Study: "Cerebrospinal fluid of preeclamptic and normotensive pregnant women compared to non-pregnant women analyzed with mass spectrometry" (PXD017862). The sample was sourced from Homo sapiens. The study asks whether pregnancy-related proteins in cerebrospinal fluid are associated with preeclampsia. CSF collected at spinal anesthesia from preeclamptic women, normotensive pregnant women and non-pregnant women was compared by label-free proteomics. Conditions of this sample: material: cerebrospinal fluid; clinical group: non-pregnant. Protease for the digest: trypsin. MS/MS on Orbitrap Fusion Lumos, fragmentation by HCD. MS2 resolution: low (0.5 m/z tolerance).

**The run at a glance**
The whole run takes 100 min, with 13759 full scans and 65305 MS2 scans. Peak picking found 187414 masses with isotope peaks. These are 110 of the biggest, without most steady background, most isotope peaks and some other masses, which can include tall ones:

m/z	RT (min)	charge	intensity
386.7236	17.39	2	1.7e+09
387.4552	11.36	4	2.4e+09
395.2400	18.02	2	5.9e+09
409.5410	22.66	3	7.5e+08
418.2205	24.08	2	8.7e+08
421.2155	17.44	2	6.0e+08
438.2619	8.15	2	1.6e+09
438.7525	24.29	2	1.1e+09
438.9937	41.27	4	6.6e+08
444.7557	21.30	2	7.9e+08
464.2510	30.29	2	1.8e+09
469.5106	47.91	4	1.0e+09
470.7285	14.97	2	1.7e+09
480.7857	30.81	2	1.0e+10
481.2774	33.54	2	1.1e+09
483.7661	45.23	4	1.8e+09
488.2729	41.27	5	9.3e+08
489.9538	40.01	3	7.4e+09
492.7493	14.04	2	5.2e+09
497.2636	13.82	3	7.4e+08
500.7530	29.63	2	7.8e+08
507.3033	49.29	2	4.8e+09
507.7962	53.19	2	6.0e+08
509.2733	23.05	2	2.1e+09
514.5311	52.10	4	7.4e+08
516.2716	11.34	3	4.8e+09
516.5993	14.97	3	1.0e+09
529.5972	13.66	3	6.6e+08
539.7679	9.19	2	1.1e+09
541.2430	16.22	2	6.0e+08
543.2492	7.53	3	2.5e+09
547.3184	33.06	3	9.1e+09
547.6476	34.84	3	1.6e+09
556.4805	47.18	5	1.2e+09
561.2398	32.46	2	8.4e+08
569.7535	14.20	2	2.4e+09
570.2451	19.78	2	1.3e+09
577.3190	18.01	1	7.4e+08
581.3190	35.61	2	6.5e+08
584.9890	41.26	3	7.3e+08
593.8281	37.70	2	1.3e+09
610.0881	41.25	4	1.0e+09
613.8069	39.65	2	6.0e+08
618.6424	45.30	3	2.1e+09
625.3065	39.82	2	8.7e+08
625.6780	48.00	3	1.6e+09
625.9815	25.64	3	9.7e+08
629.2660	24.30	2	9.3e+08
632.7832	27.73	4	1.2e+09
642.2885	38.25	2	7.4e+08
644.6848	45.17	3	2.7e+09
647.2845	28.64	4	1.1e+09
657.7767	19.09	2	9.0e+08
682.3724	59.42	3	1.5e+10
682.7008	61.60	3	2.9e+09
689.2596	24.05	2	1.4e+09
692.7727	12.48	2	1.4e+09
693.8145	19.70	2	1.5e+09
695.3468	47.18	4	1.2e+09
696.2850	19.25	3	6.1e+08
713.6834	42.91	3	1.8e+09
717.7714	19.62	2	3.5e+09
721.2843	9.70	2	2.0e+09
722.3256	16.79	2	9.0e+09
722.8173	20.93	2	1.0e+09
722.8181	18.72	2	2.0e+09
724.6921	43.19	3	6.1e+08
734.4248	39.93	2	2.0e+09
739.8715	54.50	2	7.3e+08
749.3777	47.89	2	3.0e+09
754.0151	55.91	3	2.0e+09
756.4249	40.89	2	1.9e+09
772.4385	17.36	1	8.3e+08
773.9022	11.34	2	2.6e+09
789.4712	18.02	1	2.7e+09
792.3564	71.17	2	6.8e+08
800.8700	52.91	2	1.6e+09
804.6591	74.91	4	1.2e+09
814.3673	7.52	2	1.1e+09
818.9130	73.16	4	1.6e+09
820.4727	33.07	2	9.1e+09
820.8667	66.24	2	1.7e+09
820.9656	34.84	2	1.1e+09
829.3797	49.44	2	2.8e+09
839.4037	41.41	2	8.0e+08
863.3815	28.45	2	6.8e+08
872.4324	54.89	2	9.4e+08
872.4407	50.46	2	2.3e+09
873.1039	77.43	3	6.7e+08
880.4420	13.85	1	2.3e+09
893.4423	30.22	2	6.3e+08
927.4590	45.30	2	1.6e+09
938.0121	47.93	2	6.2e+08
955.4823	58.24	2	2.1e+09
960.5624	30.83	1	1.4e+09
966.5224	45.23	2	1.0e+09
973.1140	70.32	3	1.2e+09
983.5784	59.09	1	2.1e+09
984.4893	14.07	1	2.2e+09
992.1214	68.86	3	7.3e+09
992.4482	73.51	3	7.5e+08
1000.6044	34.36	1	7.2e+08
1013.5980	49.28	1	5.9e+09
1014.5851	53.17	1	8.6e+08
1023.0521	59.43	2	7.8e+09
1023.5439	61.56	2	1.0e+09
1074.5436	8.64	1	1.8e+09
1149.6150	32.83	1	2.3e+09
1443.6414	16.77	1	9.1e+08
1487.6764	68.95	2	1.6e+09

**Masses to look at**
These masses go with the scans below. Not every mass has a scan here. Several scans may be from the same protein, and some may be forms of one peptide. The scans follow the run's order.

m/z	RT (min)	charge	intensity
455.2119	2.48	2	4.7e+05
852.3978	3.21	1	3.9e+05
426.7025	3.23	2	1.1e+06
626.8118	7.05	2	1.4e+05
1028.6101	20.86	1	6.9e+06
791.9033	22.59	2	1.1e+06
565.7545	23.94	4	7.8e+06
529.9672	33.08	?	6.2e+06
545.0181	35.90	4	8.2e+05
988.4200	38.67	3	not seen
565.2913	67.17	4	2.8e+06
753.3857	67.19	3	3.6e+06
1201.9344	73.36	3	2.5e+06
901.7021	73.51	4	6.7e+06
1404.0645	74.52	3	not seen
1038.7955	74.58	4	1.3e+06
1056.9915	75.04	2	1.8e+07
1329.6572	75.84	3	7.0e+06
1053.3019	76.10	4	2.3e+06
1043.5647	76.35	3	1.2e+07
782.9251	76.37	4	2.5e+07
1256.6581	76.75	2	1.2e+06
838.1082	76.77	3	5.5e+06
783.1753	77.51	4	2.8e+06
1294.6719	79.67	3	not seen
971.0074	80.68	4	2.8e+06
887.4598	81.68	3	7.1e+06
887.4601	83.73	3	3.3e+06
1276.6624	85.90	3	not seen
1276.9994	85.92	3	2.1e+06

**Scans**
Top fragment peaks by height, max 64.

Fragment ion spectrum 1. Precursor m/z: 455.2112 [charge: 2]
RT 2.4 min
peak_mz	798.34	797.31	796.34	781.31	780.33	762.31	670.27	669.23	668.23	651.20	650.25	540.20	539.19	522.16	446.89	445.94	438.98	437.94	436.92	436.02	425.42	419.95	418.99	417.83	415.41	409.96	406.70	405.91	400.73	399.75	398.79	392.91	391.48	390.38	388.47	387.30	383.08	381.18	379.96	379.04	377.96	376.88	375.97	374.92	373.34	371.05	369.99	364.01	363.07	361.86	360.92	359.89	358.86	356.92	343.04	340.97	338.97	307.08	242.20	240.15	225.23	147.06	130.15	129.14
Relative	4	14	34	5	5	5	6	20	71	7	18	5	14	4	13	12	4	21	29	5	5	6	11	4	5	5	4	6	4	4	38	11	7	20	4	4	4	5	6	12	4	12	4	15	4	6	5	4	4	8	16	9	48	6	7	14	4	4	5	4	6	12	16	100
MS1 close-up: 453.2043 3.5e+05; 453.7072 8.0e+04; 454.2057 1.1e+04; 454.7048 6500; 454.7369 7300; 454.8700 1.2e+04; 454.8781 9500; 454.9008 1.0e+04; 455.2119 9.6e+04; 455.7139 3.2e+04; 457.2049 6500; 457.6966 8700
Likeliest peptide: QIEC[Carbamidomethyl]TMK (likely); alternatively QEIC[Carbamidomethyl]TMK (long shot)
What each peak is, assuming the first:
y1-H2O	129.14
y1	147.06
b2-NH3	225.23
b2	242.20
b3	371.05
y3	379.04
y4-NH3	522.16
y4	539.19
y4 isotope	540.20
y5-H2O	650.25
y5	668.23
y5 isotope	669.23

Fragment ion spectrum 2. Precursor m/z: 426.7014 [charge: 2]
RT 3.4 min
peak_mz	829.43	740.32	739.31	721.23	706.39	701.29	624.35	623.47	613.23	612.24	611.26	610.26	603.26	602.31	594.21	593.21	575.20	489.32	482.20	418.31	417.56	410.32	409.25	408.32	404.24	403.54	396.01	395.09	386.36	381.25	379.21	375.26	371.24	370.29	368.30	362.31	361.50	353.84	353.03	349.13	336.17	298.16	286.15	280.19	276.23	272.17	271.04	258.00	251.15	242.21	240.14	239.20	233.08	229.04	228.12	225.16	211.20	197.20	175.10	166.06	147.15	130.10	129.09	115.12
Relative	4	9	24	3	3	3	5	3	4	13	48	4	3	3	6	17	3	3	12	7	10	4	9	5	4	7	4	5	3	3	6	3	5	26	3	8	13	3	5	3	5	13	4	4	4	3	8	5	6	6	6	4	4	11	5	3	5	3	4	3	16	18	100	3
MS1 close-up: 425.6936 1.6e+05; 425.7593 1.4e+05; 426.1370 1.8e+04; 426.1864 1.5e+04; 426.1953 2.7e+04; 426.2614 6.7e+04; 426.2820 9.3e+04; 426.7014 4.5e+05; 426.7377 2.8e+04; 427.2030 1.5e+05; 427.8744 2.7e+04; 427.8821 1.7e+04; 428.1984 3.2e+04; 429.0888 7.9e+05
Likeliest peptide: QEICTMK (very likely)
Source protein: Ankyrin repeat domain-containing protein 20B (ANKRD20A8P, Q5CZ79) (or a close relative)
What each peak is:
y1-H2O	129.09
y1	147.15
b2-H2O	240.14
b2	258.00
y5^2	298.16
y3	379.21
p-H2O^2	417.56
y4	482.20
b5	575.20

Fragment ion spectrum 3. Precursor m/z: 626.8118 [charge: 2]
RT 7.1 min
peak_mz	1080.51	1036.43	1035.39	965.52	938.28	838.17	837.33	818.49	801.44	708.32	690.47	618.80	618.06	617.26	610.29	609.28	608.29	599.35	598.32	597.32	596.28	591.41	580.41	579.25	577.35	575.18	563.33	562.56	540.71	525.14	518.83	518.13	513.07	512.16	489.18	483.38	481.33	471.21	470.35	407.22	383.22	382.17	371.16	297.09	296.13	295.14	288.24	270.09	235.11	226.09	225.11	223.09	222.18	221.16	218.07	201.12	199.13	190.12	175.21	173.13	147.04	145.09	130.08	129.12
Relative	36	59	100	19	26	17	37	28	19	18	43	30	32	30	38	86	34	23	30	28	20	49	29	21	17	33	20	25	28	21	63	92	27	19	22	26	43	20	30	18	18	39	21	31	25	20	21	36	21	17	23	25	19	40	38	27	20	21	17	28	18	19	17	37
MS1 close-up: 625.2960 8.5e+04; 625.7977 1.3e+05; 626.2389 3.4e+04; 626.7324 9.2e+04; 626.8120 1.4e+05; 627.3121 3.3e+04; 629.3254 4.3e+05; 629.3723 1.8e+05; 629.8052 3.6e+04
Likeliest peptide: ATDFQDSAAAKK (near certain)
Source protein: Alpha-1-antichymotrypsin (SERPINA3, P01011)
What each peak is:
y1-H2O	129.12
a2	145.09
y1	147.04
b2	173.13
b3-H2O	270.09
b3 or y6^2	288.24
a4	407.22
y5-H2O	470.35
y9^2	483.38
y10^2	540.71
y6	575.18
y11^2	591.41
p-H2O^2	618.06
y7	690.47
y8-NH3	801.44
y8	818.49
y9	965.52
y10	1080.51

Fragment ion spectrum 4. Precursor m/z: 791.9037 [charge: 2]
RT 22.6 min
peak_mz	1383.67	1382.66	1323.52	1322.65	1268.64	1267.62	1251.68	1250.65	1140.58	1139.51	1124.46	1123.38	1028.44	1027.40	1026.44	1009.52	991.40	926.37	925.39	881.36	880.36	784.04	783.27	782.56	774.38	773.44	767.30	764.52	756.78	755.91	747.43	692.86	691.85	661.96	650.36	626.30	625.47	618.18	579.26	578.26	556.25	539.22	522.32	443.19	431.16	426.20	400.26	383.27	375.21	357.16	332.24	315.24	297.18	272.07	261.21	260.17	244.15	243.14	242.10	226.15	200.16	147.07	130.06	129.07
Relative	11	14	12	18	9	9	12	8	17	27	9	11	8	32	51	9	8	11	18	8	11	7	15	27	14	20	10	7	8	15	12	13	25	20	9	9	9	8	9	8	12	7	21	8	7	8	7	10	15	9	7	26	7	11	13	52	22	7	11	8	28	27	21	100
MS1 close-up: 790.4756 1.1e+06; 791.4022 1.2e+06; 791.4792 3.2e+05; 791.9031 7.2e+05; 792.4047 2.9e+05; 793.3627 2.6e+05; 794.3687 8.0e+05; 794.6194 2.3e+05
Likeliest peptide: unassigned

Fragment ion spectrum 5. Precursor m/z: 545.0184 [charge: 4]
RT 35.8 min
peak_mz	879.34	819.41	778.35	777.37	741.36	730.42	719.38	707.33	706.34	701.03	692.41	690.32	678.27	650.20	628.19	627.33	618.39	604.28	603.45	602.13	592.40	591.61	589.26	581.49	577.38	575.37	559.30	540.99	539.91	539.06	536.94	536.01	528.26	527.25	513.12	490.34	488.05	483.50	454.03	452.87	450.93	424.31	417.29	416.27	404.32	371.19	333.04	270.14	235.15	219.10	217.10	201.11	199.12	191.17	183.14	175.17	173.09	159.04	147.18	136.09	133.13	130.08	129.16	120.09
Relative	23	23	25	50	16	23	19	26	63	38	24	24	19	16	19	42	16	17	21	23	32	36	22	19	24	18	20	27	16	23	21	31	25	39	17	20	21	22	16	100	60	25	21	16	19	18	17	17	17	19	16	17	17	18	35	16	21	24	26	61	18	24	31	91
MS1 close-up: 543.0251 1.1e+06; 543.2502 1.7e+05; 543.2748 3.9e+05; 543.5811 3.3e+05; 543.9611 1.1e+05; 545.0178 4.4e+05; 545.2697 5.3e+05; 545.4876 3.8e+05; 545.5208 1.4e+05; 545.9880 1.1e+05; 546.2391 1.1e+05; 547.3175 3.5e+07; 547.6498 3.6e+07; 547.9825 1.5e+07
Relative to scan 3, this peptide measures about 924.44 Da heavier. Recurring here: scan 3's y1, y6, y7 and y11^2.
Likeliest peptide: RLYGSEAFATDFQ[Deamidated]DSAAAKK (near certain)
Source protein: Alpha-1-antichymotrypsin (SERPINA3, P01011)
What each peak is:
imm(F)	120.09
a1 or y1-H2O	129.16
imm(Y)	136.09
y1	147.18
b3^2	217.10
b2	270.14
y4	417.29
b4	490.34
b5-H2O	559.30
y6	575.37
b5	577.38
y11^2	591.61
y12^2	627.33
y7	690.32
y13^2	701.03
b6	706.34
b6 isotope	707.33
b7	777.37
b7 isotope	778.35
y8	819.41

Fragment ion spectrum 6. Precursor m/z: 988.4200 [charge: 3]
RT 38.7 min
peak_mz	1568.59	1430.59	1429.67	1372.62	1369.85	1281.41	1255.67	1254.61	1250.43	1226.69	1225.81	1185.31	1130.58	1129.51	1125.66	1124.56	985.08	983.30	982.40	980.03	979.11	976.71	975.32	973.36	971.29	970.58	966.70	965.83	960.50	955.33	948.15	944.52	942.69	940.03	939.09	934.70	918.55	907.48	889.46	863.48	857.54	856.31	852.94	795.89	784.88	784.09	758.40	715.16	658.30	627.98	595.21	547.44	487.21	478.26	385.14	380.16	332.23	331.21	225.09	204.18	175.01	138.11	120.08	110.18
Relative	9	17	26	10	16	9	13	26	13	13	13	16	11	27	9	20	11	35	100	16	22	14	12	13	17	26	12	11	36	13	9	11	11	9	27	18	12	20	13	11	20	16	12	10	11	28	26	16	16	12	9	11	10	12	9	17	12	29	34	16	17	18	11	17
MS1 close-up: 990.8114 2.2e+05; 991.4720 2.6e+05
Likeliest peptide: HSC[Carbamidomethyl]QSDGNSIYFHGNEGSEFNFATTR isolated at M+1 (very likely)
Source protein: Reelin (RELN, P78509)
What each peak is:
imm(H)	110.18
imm(F)	120.08
y1	175.01
b2	225.09
b3	385.14
b9^2	487.21
y5	595.21
b6 or y13^2	715.16
b13-H2O^2	758.40
y14^2	784.09
b14^2	795.89
b15^2	852.94
y7	856.31
y15^2	857.54
y16^2	939.09
y25^3	942.69
b9-H2O	955.33
b9	973.36
p-H2O^3	982.40
y20^2	1124.56
y10	1129.51
y10 isotope	1130.58
y22^2	1225.81
y24^2	1369.85
y12	1372.62
y13	1429.67
y13 isotope	1430.59

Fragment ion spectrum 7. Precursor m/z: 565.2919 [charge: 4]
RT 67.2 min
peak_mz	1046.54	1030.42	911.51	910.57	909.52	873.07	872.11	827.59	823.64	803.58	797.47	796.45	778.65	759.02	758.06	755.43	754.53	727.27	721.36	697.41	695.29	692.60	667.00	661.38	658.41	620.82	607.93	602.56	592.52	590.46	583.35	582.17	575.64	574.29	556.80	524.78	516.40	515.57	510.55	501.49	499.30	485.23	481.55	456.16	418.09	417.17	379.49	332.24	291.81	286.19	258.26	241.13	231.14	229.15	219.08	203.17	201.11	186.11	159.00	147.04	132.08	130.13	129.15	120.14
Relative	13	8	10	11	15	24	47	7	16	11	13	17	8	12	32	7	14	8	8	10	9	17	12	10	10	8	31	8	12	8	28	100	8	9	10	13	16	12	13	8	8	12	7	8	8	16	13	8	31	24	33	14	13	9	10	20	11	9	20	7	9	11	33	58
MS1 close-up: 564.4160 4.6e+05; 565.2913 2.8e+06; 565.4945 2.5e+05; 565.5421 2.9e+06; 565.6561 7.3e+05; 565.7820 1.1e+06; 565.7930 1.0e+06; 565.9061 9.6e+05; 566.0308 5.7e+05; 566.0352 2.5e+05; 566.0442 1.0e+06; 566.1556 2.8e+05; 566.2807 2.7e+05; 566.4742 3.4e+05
Likeliest peptide: WVMVPMMSLHHLTIPYFR (near certain)
Source protein: Alpha-1-antichymotrypsin (SERPINA3, P01011)
What each peak is:
imm(F)	120.14
imm(W)	159.00
a2	258.26
b2	286.19
y4^2	291.81
b3	417.17
y3	485.23
b4	516.40
y4	582.17
y4 isotope	583.35
y9^2	592.52
y11^2	692.60
y12^2	758.06
y6	796.45
y13^2	823.64
y14^2	872.11
y7	909.52
y7 isotope	910.57
y8	1046.54

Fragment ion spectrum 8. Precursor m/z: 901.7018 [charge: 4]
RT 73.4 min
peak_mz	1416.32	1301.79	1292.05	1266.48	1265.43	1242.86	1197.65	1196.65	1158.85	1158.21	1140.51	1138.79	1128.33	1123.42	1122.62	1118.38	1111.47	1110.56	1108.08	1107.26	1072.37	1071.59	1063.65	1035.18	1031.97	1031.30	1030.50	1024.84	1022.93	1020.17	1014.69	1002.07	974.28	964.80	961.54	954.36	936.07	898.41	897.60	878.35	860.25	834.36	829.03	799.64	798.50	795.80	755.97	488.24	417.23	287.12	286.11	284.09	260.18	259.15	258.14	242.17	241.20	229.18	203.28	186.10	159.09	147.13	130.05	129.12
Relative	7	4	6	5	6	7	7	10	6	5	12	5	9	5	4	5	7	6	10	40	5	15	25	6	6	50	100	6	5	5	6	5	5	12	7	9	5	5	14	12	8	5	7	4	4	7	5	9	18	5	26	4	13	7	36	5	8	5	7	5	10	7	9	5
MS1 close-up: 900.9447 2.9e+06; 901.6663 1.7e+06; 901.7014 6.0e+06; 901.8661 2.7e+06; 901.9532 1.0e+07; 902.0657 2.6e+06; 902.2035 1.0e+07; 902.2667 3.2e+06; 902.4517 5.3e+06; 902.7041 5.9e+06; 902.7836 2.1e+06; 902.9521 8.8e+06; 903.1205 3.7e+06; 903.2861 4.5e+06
Compared with scan 7, the neutral mass is about 1345.64 Da heavier. Shared peaks include that scan's b2 and b3. Shifted by that mass, divided by the ion's charge: scan 7's y4^2 to 964.80 (y16^2 here).
Likeliest peptide: WVMVPMMSLHHLTIPYFRDEELSCTVVELK (near certain)
Source protein: Alpha-1-antichymotrypsin (SERPINA3, P01011)
What each peak is:
y1-H2O	129.12
y1-NH3	130.05
y1	147.13
imm(W)	159.09
a2	258.14
y2	260.18
b2	286.11
b3	417.23
y4	488.24
y14^2	834.36
y8	878.35
y24^3	954.36
y16^2	964.80
y26^3	1030.50
y18^2	1071.59
y28^3	1107.26
b18-H2O^2	1111.47
y19^2	1128.33
y20^2	1196.65

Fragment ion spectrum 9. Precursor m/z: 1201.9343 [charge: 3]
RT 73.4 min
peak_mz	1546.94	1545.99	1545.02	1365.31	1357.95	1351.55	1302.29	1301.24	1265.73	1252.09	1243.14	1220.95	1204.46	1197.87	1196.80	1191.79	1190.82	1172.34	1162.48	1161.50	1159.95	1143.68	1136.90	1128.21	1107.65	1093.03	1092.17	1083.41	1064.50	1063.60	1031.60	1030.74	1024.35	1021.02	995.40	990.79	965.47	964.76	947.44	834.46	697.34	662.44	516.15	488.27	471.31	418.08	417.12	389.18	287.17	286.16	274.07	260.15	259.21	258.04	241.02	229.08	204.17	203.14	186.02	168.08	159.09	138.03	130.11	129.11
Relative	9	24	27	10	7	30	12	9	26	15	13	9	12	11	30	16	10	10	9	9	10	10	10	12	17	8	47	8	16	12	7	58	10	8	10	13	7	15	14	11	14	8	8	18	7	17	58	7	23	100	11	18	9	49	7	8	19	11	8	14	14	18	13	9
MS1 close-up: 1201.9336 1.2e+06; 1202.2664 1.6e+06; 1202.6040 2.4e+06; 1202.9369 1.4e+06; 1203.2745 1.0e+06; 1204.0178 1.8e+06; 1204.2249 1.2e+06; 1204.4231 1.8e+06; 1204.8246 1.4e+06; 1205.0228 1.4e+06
The same neutral mass as scan 8, in a different charge state and at about the same time. The peaks in common include scan 8's b2, b3, y2, y4, y14^2, y16^2, y19^2 and y20^2.
Likeliest peptide: WVMVPMMSLHHLTIPYFRDEELSCTVVELK (very likely)
Source protein: Alpha-1-antichymotrypsin (SERPINA3, P01011)
What each peak is:
y1-H2O	129.11
y1-NH3	130.11
imm(W)	159.09
y3-H2O^2	186.02
a2	258.04
y2	260.15
b2	286.16
b3	417.12
b3 isotope	418.08
y4-NH3	471.31
y4	488.27
b4	516.15
y14^2	834.46
y16^2	964.76
y17^2	1021.02
y19^2	1128.21
y20^2	1196.80
y23^2	1365.31
y26^2	1545.02

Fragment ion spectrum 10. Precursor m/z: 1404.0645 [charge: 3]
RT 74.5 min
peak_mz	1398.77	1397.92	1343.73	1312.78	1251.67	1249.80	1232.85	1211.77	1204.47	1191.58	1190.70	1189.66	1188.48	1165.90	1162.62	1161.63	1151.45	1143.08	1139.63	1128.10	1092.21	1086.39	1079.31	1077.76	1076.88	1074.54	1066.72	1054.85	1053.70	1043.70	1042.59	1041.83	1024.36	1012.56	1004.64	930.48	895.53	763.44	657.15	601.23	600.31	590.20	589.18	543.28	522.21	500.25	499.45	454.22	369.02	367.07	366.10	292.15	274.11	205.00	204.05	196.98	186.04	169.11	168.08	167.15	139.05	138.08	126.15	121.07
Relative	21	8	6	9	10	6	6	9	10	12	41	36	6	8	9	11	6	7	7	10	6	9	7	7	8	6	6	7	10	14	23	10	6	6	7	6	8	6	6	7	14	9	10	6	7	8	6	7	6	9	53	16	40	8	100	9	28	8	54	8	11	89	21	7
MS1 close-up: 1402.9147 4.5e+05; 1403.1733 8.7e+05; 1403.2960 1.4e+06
Likeliest peptide: RTVAAPSVFIFPPSDEQLKSGTASVVC[Carbamidomethyl]LLNNFYPREAK isolated at M+1 (toss-up)
Source protein: Immunoglobulin kappa constant (IGKC, P01834), if the peptide is right
What each peak is:
b5	499.45
y5	600.31
y5 isotope	601.23
y6	763.44
b10 or b19^2	1042.59
b20^2	1086.39
a11	1161.63
b11	1189.66
y10	1251.67
y23^2	1312.78
p-H2O^3	1397.92

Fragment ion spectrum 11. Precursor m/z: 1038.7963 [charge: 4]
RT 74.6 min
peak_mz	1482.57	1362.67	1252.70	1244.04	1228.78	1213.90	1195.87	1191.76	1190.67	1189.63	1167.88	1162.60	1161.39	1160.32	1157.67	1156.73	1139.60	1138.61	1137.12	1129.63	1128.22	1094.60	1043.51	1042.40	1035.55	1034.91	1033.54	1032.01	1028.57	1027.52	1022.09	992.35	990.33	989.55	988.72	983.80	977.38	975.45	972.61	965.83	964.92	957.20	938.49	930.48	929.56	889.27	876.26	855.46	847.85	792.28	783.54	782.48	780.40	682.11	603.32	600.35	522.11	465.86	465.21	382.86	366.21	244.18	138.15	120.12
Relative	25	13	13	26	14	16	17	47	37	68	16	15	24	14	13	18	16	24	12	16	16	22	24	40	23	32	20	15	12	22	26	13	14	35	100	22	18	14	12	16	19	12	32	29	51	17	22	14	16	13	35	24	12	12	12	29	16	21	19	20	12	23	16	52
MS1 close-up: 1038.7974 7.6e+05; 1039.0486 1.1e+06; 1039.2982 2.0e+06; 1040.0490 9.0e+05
Likeliest peptide: RTVAAPSVFIFPPSDEQLKSGTASVVCLLNNFYPREAK (very likely)
Source protein: Immunoglobulin kappa constant (IGKC, P01834)
What each peak is:
imm(F)	120.12
b9^2	465.21
b10^2	522.11
y5	600.35
b8	782.48
b9	929.56
b9 isotope	930.48
y27^3	988.72
b19-H2O^2	1033.54
b19^2	1042.40
y9	1138.61
y9 isotope	1139.60
b11	1189.63
b11 isotope	1190.67
b23-H2O^2	1191.76
b24^2	1244.04
y27^2	1482.57

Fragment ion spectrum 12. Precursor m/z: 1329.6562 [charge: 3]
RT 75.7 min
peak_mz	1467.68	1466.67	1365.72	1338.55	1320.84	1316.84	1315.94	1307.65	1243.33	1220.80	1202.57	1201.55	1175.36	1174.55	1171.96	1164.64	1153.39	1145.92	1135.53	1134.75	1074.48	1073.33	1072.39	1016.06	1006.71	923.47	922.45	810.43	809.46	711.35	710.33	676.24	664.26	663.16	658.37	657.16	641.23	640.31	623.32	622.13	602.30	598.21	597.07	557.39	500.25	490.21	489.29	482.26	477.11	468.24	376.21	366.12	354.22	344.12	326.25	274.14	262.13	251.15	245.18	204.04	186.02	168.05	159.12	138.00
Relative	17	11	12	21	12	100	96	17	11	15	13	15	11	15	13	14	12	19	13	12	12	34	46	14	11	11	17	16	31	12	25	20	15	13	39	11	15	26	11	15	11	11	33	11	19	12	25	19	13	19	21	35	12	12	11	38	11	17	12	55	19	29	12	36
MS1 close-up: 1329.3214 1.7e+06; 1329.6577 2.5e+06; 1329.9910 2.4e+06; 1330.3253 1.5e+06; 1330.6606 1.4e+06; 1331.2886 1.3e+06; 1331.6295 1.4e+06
Likeliest peptide: SSGTGQGTPFSYSVPGQANEIVLLEAGHEPMELLINDK isolated at M+1 (very likely)
Source protein: Neuronal pentraxin receptor (NPTXR, O95502)
What each peak is:
a3	204.04
y4^2 or y2-NH3	245.18
y2	262.13
y3	376.21
y4	489.29
b6-H2O	500.25
y5	602.30
b8-H2O	658.37
b8	676.24
y9	1072.39
y9 isotope	1073.33
b12-NH3	1153.39
y21^2	1174.55
y10	1201.55
y10 isotope	1202.57
y24^2	1315.94
y11 or b14-H2O	1338.55
y13	1466.67

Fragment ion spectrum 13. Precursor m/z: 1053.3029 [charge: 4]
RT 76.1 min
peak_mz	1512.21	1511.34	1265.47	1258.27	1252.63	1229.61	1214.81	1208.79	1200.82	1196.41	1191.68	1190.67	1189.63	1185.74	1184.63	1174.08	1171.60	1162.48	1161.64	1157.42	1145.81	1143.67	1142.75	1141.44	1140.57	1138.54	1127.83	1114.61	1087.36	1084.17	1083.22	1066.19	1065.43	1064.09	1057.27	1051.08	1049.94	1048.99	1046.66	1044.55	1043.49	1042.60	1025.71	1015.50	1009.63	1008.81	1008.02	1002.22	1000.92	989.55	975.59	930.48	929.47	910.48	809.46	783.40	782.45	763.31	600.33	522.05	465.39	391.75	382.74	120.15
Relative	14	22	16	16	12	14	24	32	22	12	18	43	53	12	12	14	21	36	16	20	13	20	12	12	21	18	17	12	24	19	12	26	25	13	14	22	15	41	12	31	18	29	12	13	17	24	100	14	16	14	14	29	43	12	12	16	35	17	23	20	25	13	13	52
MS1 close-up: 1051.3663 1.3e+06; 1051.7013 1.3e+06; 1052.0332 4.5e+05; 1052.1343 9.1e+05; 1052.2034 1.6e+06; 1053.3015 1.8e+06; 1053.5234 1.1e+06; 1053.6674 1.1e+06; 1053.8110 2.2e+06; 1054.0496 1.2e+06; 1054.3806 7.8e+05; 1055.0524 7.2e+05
Likeliest peptide: RTVAAPSVFIFPPSDEQLKSGTASVVC[Carbamidomethyl]LLNNFYPREAK isolated at M+1 (long shot); alternatively RTVAAPSVFIFPPSDEQLKSGTASVVC[Carbamidomethyl]LLNN[Deamidated]FYPREAK (long shot); alternatively RTVAAPSVFIFPPSDEQLKSGTASVVC[Carbamidomethyl]LLN[Deamidated]NFYPREAK (long shot)
Source protein: Immunoglobulin kappa constant (IGKC, P01834), if the peptide is right
What each peak is, assuming the first:
imm(F)	120.15
b8^2	391.75
b9^2	465.39
b10^2	522.05
y5	600.33
y6	763.31
b8	782.45
b8 isotope	783.40
y7	910.48
b9	929.47
b9 isotope	930.48
b10	1042.60
b10 isotope	1043.49
b21^2	1114.61
y20^2	1127.83
y9	1138.54
a11	1161.64
b11-H2O	1171.60
b11	1189.63
b11 isotope	1190.67
b23^2	1200.82

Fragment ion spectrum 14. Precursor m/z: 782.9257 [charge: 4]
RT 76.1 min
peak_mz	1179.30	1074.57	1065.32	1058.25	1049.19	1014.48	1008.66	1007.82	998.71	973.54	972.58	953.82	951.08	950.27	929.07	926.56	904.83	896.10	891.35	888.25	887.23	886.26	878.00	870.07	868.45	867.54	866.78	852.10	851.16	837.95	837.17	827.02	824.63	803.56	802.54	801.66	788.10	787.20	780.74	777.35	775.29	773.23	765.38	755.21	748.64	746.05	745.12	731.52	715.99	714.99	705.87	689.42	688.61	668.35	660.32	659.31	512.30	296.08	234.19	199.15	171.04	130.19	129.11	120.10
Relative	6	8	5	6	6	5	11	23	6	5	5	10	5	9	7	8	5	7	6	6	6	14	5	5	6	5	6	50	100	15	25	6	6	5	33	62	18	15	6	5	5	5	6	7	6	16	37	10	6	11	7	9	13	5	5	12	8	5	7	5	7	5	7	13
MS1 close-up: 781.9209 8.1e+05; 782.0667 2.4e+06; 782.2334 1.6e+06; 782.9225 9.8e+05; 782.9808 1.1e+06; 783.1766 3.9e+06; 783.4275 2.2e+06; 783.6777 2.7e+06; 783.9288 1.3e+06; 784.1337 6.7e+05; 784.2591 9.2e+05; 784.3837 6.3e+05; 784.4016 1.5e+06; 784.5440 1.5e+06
Likeliest peptide: TIVRFNRPFLMIIVPTDTQNIFFMSK (near certain)
Source protein: Alpha-1-antichymotrypsin (SERPINA3, P01011)
What each peak is:
imm(F)	120.10
y1-H2O	129.11
y2	234.19
y4	512.30
y5	659.31
y5 isotope	660.32
b11^2	688.61
y12^2	714.99
b6	731.52
b12^2	745.12
b13^2	801.66
b14^2	851.16
y7	886.26
y7 isotope	887.23
b16^2	950.27
b17^2	1007.82
y8	1014.48
b18^2	1058.25
b20^2	1179.30

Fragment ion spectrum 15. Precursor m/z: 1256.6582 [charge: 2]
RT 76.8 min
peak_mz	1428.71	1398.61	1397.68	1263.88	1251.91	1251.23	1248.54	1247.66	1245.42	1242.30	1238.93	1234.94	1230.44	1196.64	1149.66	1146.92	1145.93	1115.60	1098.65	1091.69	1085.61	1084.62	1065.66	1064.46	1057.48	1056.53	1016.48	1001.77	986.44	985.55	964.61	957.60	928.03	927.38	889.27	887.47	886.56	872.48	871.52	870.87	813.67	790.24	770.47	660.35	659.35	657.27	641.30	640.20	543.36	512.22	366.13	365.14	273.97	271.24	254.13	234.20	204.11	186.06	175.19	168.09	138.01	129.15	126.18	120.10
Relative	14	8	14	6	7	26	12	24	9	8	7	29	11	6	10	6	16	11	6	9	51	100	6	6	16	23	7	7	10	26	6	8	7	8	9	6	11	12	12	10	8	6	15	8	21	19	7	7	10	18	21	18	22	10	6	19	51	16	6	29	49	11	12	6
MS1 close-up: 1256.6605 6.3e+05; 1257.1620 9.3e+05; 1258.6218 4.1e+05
Against scan 14, this peptide measures about 616.37 Da lighter. The peaks in common include scan 14's y2, y4, y5 and y7.
Likeliest peptide: NRPFLMIIVPTDTQNIFFMSK (near certain)
Source protein: Alpha-1-antichymotrypsin (SERPINA3, P01011)
What each peak is:
imm(F)	120.10
y1-H2O	129.15
y2	234.20
b2-NH3	254.13
b2	271.24
y3	365.14
y4	512.22
y11-H2O^2	657.27
y5	659.35
y5 isotope	660.35
b7	872.48
y7	886.56
y7 isotope	887.47
a8	957.60
b8	985.55
b8 isotope	986.44
b9	1084.62
b9 isotope	1085.61
y9-NH3	1098.65
y9	1115.60
y10	1230.44
p-H2O^2	1247.66
b12	1397.68
b12 isotope	1398.61
y12	1428.71

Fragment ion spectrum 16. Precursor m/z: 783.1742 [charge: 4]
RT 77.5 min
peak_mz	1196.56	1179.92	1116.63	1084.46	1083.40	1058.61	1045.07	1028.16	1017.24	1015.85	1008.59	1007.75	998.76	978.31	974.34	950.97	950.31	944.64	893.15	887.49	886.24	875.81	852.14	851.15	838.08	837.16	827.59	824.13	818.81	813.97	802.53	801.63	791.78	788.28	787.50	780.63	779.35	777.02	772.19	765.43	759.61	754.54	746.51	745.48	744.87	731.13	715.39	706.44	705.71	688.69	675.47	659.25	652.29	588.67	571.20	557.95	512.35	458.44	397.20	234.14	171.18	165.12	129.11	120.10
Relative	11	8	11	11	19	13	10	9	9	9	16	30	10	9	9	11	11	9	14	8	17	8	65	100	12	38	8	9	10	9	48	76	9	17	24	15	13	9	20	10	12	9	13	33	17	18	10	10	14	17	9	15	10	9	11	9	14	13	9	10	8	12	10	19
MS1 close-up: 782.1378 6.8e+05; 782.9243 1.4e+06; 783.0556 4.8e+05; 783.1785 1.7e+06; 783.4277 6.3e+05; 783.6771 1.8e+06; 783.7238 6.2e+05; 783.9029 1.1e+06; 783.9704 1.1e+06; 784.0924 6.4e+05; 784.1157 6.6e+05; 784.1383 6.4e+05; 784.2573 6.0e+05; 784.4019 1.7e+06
Relative to scan 14, this peptide measures about 0.99 Da heavier. Recurring here: scan 14's b13^2, b14^2, b16^2, b17^2, y2, y5, y7 and y12^2.
Likeliest peptide: TIVRFNRPFLMIIVPTDTQ[Deamidated]NIFFMSK (toss-up); alternatively TIVRFNRPFLMIIVPTDTQN[Deamidated]IFFMSK (long shot); alternatively TIVRFNRPFLMIIVPTDTQNIFFMSK isolated at M+1 (long shot)
Source protein: Alpha-1-antichymotrypsin (SERPINA3, P01011)
What each peak is, assuming the first:
imm(F)	120.10
y2	234.14
y5	659.25
y12^2	715.39
b6	731.13
b12^2	744.87
y6	772.19
b13^2	801.63
b14^2	851.15
y7	886.24
b7 or y22^3	887.49
b16^2	950.31
b17^2	1007.75
b20^2	1179.92

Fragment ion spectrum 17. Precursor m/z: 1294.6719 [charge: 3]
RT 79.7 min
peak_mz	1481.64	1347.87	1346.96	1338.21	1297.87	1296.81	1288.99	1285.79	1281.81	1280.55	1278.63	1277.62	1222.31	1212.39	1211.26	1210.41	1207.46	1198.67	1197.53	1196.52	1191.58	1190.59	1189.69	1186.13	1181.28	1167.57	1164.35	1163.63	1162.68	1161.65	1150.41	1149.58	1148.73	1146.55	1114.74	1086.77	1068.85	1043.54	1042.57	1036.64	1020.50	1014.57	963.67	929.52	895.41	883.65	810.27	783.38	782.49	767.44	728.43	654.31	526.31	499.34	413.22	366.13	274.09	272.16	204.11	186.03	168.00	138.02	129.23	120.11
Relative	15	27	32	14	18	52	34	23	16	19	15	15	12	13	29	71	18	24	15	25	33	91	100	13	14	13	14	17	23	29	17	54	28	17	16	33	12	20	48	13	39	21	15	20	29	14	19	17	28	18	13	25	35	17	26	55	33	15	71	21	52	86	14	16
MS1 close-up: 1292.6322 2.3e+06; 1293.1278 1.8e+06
Likeliest peptide: RTVAAPSVFIFPPSDEQLKSGTASVVC[Carbamidomethyl]LLNNFYPR isolated at M+1 (very likely)
Source protein: Immunoglobulin kappa constant (IGKC, P01834)
What each peak is:
imm(F)	120.11
a1	129.23
y2	272.16
b5	499.34
b8	782.49
b8 isotope	783.38
y6	810.27
b9	929.52
y17^2	963.67
a10	1014.57
y18^2	1020.50
y8	1036.64
b10 or b19^2	1042.57
b21^2	1114.74
y20^2	1148.73
b32^3	1149.58
a11	1161.65
b11	1189.69
b11 isotope	1190.59
y9	1196.52
y9 isotope	1197.53
y10-H2O	1277.62
y10-NH3	1278.63
y24^2	1346.96
y12	1481.64

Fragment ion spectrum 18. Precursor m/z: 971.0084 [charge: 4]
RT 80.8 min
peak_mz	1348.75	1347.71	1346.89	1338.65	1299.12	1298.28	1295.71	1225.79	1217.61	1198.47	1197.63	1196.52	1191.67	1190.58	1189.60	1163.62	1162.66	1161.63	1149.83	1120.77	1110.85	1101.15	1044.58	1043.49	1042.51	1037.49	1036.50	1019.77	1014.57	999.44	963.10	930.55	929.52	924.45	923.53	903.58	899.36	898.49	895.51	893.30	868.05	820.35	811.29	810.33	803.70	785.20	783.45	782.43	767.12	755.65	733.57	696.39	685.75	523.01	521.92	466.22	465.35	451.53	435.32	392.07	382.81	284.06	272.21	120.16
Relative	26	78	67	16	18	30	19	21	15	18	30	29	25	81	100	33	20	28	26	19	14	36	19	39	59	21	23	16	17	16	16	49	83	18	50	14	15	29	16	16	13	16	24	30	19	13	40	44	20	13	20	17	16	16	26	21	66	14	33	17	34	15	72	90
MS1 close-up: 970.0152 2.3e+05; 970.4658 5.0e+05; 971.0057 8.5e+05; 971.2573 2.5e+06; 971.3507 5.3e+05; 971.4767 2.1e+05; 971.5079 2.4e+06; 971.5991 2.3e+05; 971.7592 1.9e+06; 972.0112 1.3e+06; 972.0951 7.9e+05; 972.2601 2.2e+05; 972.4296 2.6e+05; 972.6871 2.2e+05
Compared with scan 11, this peptide measures about 271.15 Da lighter. Shared peaks include that scan's b8, b9, b9^2, b10^2 and b11. Moved by the same mass, divided by the ion's charge: scan 11's y27^2 to 1346.89 (y24^2 here), y27^3 to 898.49 (y24^3 here).
Likeliest peptide: RTVAAPSVFIFPPSDEQLKSGTASVVC[Carbamidomethyl]LLNNFYPR (very likely)
Source protein: Immunoglobulin kappa constant (IGKC, P01834)
What each peak is:
imm(F)	120.16
y2	272.21
b8^2	392.07
y3	435.32
b9^2	465.35
b10^2	521.92
y5	696.39
b8	782.43
y6	810.33
y24^3	898.49
y7	923.53
y7 isotope	924.45
b9	929.52
b9 isotope	930.55
a10	1014.57
y8	1036.50
b10 or b19^2	1042.51
b32^3	1149.83
a11	1161.63
b11	1189.60
b11 isotope	1190.58
y9	1196.52
y10	1295.71
y23^2	1298.28
y24^2	1346.89

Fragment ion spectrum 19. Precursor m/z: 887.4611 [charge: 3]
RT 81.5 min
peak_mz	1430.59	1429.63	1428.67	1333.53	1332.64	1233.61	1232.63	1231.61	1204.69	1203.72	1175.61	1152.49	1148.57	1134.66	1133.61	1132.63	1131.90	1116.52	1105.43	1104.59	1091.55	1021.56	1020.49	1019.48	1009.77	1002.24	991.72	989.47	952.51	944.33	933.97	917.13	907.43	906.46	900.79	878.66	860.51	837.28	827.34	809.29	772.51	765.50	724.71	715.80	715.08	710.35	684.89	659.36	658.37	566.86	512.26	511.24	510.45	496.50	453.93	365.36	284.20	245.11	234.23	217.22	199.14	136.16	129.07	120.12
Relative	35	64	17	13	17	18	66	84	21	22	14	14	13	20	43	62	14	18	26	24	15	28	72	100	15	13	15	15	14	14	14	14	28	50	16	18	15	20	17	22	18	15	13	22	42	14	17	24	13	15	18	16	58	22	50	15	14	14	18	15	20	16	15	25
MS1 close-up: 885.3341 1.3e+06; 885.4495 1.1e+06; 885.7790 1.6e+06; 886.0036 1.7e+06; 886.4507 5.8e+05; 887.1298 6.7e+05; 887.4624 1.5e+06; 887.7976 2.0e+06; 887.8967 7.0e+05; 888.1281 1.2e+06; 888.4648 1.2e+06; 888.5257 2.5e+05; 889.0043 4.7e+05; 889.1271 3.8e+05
Likeliest peptide: FNRPFLMIIVPTDTQ[Deamidated]NIFFMSK (long shot); alternatively FNRPFLMIIVPTDTQN[Deamidated]IFFMSK (long shot)
Source protein: Alpha-1-antichymotrypsin (SERPINA3, P01011), if the peptide is right
What each peak is, assuming the first:
imm(F)	120.12
y1-H2O	129.07
y2	234.23
b2-NH3	245.11
y3	365.36
b7^2	453.93
b8^2	510.45
y4	512.26
b9^2	566.86
y5	659.36
y12^2 or b12^2	715.08
y6	772.51
b7	906.46
b7 isotope	907.43
b8	1019.48
b8 isotope	1020.49
a9	1104.59
y9	1116.52
b9	1132.63
b9 isotope	1133.61
b19^2	1148.57
a10	1203.72
y10 or b10	1231.61
y11	1332.64
y11 isotope	1333.53
y12	1429.63
y12 isotope	1430.59

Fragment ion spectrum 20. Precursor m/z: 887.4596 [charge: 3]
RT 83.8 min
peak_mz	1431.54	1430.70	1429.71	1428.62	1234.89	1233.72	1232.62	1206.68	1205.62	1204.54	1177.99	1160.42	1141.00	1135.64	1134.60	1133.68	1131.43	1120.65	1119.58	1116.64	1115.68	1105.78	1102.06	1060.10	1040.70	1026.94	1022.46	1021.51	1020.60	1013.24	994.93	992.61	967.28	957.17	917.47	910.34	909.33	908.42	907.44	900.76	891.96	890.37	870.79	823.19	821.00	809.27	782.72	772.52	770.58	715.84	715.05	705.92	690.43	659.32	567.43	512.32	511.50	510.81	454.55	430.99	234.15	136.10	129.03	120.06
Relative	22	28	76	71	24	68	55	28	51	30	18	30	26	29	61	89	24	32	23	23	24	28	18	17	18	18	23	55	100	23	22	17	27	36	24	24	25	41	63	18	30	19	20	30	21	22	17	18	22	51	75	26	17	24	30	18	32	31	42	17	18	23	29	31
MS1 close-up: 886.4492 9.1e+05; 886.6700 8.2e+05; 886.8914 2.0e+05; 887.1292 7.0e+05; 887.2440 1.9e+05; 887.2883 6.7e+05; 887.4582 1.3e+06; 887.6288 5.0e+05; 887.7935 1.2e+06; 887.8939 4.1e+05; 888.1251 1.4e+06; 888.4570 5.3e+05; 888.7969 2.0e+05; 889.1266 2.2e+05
Compared with scan 15, the neutral mass is about 148.06 Da heavier. The peaks in common include that scan's y2, y5 and y12. Moved by the same mass: that scan's b7 to 1020.60 (b8 here), b8 to 1133.68 (b9 here), b9 to 1232.62 (b10 here).
Likeliest peptide: FN[Deamidated]RPFLMIIVPTDTQNIFFMSK (likely)
Source protein: Alpha-1-antichymotrypsin (SERPINA3, P01011), if the peptide is right
What each peak is:
imm(F)	120.06
y1-H2O	129.03
y2	234.15
b7^2	454.55
b8^2	510.81
b9^2	567.43
y5	659.32
y12-H2O^2	705.92
y12^2	715.05
y6	772.52
y14^2	821.00
b7-NH3	890.37
b7	907.44
b7 isotope	908.42
b17-H2O^2 or a8	992.61
b8	1020.60
b8 isotope	1021.51
y9 or b9-H2O	1115.68
b9	1133.68
b9 isotope	1134.60
b10	1232.62
y12	1428.62
y12 isotope	1429.71

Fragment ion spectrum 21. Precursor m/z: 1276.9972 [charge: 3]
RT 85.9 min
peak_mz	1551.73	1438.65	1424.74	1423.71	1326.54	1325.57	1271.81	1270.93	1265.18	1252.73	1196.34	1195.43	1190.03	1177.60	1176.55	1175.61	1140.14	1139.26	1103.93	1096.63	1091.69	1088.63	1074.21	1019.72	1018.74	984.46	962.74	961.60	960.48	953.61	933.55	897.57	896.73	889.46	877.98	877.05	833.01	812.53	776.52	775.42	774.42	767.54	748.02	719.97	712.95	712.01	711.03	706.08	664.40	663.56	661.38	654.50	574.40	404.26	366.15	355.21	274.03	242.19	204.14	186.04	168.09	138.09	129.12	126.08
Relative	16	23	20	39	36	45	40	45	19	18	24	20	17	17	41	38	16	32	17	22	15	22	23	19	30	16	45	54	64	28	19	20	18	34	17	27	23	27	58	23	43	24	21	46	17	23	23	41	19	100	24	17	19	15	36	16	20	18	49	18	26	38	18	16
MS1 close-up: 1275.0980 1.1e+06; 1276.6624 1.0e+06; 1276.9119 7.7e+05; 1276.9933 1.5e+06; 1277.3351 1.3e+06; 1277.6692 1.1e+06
Likeliest peptide: FSISRDYNLNDILLQLGIEEAFTSKADLSGITGAR isolated at M+1 (likely); alternatively FSISRDYNLNDILLQ[Deamidated]LGIEEAFTSKADLSGITGAR (long shot)
Source protein: Alpha-1-antichymotrypsin (SERPINA3, P01011)
What each peak is, assuming the first:
y4	404.26
y6	574.40
y7	661.38
b11^2	663.56
b12^2	719.97
y15^2	748.02
y8	774.42
y8 isotope	775.42
b13^2	776.52
y16^2	812.53
b14^2	833.01
y17^2	877.05
y9	889.46
y18^2	933.55
b16^2 or y19-NH3^2	953.61
y10	960.48
y20^2	1018.74
y11	1088.63
b9	1096.63
y22^2	1139.26
y12	1175.61
p-H2O^3	1270.93
b11	1325.57
b11 isotope	1326.54
y14	1423.71
y14 isotope	1424.74
b12	1438.65
b13	1551.73

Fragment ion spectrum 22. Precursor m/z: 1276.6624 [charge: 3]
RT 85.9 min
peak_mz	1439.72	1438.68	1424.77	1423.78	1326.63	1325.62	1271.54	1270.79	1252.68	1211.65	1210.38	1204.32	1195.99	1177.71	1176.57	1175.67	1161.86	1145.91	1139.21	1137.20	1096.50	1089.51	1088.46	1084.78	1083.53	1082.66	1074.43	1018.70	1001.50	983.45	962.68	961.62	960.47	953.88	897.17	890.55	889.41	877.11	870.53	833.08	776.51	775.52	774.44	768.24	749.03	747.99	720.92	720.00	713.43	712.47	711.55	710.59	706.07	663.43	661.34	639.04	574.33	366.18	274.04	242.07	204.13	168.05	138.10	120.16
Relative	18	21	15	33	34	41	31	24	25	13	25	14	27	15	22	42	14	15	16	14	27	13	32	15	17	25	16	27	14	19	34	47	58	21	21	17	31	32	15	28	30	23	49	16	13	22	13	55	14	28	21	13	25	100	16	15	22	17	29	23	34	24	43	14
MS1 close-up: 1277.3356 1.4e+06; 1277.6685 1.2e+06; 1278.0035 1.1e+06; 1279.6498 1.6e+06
Likeliest peptide: FSISRDYNLNDILLQLGIEEAFTSKADLSGITGAR (near certain)
Source protein: Alpha-1-antichymotrypsin (SERPINA3, P01011)
What each peak is:
imm(F)	120.16
y6	574.33
y13^2	639.04
y7	661.34
b11^2	663.43
y14^2	712.47
b12^2	720.00
y15^2	747.99
y8	774.44
y8 isotope	775.52
b13^2	776.51
b14^2	833.08
y17^2	877.11
y9	889.41
y9 isotope	890.55
b15^2	897.17
y10	960.47
b8	983.45
y20^2	1018.70
y21^2	1082.66
y11	1088.46
y11 isotope	1089.51
b9	1096.50
y22^2	1139.21
y12	1175.67
y12 isotope	1176.57
y23^2	1195.99
b10	1210.38
y24^2	1252.68
p-H2O^3	1270.79
b11	1325.62
b11 isotope	1326.63
y14	1423.78
y14 isotope	1424.77
b12	1438.68
b12 isotope	1439.72

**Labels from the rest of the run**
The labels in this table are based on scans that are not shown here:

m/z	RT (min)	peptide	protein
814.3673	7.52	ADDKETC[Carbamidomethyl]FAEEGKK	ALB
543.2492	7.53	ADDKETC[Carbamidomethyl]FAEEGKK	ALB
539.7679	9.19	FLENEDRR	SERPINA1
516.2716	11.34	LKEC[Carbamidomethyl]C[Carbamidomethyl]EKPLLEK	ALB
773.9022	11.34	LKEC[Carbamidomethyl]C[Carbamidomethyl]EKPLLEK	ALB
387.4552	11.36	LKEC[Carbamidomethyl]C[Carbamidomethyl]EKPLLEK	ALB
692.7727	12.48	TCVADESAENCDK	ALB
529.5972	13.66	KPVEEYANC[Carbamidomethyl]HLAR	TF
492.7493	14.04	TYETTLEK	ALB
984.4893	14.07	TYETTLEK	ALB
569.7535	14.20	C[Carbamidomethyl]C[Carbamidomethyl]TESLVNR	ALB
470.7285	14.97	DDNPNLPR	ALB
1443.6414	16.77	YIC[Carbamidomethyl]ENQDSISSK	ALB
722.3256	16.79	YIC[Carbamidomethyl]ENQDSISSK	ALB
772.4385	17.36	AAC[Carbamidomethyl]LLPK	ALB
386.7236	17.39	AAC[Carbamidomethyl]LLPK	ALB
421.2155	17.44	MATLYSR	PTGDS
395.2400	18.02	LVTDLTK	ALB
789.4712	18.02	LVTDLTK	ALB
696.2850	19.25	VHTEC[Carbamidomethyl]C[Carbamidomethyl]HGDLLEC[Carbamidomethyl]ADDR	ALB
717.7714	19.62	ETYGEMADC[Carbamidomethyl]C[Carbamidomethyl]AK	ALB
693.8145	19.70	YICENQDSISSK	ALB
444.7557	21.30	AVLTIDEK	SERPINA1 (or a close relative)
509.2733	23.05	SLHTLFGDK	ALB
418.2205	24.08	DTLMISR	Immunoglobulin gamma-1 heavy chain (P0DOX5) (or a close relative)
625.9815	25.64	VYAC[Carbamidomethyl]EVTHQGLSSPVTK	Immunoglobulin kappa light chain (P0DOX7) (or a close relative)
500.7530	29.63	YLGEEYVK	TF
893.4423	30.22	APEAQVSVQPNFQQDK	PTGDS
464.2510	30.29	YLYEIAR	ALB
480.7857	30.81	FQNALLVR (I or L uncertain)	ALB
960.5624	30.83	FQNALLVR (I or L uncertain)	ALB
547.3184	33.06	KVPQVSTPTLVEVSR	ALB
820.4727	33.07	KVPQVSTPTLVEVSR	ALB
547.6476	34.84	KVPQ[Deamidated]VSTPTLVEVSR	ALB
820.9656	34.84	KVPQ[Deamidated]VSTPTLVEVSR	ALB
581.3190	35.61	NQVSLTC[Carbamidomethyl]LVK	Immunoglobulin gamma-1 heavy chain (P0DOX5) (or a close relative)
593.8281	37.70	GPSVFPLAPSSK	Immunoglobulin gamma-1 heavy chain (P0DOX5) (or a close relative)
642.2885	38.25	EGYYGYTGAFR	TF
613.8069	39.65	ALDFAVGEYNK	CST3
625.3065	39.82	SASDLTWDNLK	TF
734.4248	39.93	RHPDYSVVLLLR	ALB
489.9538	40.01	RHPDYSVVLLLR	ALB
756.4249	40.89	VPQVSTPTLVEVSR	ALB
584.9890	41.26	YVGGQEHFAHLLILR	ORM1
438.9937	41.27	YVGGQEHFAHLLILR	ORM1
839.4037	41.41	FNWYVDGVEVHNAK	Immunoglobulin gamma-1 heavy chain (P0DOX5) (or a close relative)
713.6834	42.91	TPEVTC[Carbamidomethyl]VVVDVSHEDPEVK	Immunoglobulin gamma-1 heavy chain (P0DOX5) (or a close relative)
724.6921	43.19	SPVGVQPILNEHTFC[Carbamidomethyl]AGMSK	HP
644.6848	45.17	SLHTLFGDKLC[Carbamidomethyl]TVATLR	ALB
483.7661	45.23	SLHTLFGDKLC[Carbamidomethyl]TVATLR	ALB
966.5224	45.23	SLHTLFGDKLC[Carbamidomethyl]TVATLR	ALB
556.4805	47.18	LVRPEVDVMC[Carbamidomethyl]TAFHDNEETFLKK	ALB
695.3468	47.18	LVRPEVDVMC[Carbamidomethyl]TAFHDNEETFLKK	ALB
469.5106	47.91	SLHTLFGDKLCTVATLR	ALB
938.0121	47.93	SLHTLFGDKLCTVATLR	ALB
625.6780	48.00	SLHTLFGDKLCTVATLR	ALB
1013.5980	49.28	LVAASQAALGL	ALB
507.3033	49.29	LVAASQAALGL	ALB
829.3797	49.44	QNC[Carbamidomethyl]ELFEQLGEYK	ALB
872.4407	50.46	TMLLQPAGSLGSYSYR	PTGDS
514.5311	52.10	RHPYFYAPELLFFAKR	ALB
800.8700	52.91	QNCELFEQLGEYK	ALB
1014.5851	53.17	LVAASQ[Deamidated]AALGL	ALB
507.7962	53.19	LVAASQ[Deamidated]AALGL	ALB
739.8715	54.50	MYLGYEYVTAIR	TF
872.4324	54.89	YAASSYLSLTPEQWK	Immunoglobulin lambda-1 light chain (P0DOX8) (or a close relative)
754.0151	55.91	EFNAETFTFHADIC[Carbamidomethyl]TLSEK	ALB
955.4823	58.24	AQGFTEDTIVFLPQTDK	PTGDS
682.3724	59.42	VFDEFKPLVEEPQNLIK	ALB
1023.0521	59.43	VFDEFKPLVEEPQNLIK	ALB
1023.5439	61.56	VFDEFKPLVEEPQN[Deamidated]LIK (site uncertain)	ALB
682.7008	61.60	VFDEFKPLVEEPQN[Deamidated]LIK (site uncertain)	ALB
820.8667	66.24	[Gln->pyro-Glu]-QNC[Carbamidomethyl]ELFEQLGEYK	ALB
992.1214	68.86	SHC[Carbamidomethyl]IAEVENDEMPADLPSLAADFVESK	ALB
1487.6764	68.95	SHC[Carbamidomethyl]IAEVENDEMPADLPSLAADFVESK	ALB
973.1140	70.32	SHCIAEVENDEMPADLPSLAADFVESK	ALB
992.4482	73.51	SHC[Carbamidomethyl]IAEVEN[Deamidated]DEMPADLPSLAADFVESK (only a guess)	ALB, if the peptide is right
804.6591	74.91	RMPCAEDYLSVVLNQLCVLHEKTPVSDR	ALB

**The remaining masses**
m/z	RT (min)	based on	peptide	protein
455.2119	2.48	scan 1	QIEC[Carbamidomethyl]TMK (uncertain)	-
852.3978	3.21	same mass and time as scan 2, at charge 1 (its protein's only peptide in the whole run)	QEICTMK	ANKRD20A8P (or a close relative) (rests on one peptide)
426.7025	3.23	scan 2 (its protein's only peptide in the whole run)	QEICTMK	ANKRD20A8P (or a close relative) (rests on one peptide)
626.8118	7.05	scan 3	ATDFQDSAAAKK	SERPINA3
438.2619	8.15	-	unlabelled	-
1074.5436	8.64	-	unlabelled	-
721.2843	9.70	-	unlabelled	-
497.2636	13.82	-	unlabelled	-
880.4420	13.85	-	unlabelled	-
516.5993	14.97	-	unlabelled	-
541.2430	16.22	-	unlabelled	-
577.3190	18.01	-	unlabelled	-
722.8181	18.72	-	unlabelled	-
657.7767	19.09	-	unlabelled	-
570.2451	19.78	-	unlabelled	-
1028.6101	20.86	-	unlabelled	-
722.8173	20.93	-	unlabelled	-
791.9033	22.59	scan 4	unlabelled	-
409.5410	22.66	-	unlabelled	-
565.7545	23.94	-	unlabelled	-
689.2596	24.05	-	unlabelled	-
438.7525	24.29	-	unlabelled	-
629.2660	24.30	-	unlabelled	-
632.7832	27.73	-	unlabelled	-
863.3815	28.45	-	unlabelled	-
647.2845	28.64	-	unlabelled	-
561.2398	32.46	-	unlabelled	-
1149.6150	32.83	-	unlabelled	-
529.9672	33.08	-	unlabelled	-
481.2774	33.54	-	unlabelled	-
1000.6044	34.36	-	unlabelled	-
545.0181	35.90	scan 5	RLYGSEAFATDFQ[Deamidated]DSAAAKK	SERPINA3
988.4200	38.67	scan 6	HSC[Carbamidomethyl]QSDGNSIYFHGNEGSEFNFATTR isolated at M+1	RELN
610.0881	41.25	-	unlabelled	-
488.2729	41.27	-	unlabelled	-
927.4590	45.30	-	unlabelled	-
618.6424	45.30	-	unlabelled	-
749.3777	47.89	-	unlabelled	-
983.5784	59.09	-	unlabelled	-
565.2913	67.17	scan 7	WVMVPMMSLHHLTIPYFR	SERPINA3
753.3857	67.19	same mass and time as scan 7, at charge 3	WVMVPMMSLHHLTIPYFR	SERPINA3
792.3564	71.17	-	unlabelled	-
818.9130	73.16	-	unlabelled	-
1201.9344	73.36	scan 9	WVMVPMMSLHHLTIPYFRDEELSCTVVELK	SERPINA3
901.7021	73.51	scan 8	WVMVPMMSLHHLTIPYFRDEELSCTVVELK	SERPINA3
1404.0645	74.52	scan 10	RTVAAPSVFIFPPSDEQLKSGTASVVC[Carbamidomethyl]LLNNFYPREAK isolated at M+1 (only a guess)	IGKC, if the peptide is right
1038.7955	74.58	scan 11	RTVAAPSVFIFPPSDEQLKSGTASVVCLLNNFYPREAK	IGKC
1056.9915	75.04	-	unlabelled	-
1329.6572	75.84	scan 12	SSGTGQGTPFSYSVPGQANEIVLLEAGHEPMELLINDK isolated at M+1	NPTXR
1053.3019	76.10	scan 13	RTVAAPSVFIFPPSDEQLKSGTASVVC[Carbamidomethyl]LLNNFYPREAK isolated at M+1 (only a guess)	IGKC, if the peptide is right
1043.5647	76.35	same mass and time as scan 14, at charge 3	TIVRFNRPFLMIIVPTDTQNIFFMSK	SERPINA3
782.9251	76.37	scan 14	TIVRFNRPFLMIIVPTDTQNIFFMSK	SERPINA3
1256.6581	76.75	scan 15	NRPFLMIIVPTDTQNIFFMSK	SERPINA3
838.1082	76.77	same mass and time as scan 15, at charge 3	NRPFLMIIVPTDTQNIFFMSK	SERPINA3
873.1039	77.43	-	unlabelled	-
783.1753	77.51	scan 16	TIVRFNRPFLMIIVPTDTQ[Deamidated]NIFFMSK (modification uncertain)	SERPINA3
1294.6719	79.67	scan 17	RTVAAPSVFIFPPSDEQLKSGTASVVC[Carbamidomethyl]LLNNFYPR isolated at M+1	IGKC
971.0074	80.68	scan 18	RTVAAPSVFIFPPSDEQLKSGTASVVC[Carbamidomethyl]LLNNFYPR	IGKC
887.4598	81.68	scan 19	FNRPFLMIIVPTDTQ[Deamidated]NIFFMSK (only a guess)	SERPINA3, if the peptide is right
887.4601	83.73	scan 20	FN[Deamidated]RPFLMIIVPTDTQNIFFMSK (uncertain)	SERPINA3, if the peptide is right
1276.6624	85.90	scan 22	FSISRDYNLNDILLQLGIEEAFTSKADLSGITGAR	SERPINA3
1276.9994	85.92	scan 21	FSISRDYNLNDILLQLGIEEAFTSKADLSGITGAR isolated at M+1 (uncertain)	SERPINA3

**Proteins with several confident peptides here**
- Scans 3, 5, 7, 8, 9, 14, 15, 16, 21 and 22: 7 peptides of Alpha-1-antichymotrypsin (SERPINA3, P01011). These scans cover residues 159-178, 238-267, 316-350 and 391-416 of its 423 residues. Scans 19 and 20 may belong here too.
- Scans 11, 17 and 18: 2 peptides of Immunoglobulin kappa constant (IGKC, P01834). These scans cover residues 1-38 of its 107 residues. Scans 10 and 13 may belong here too.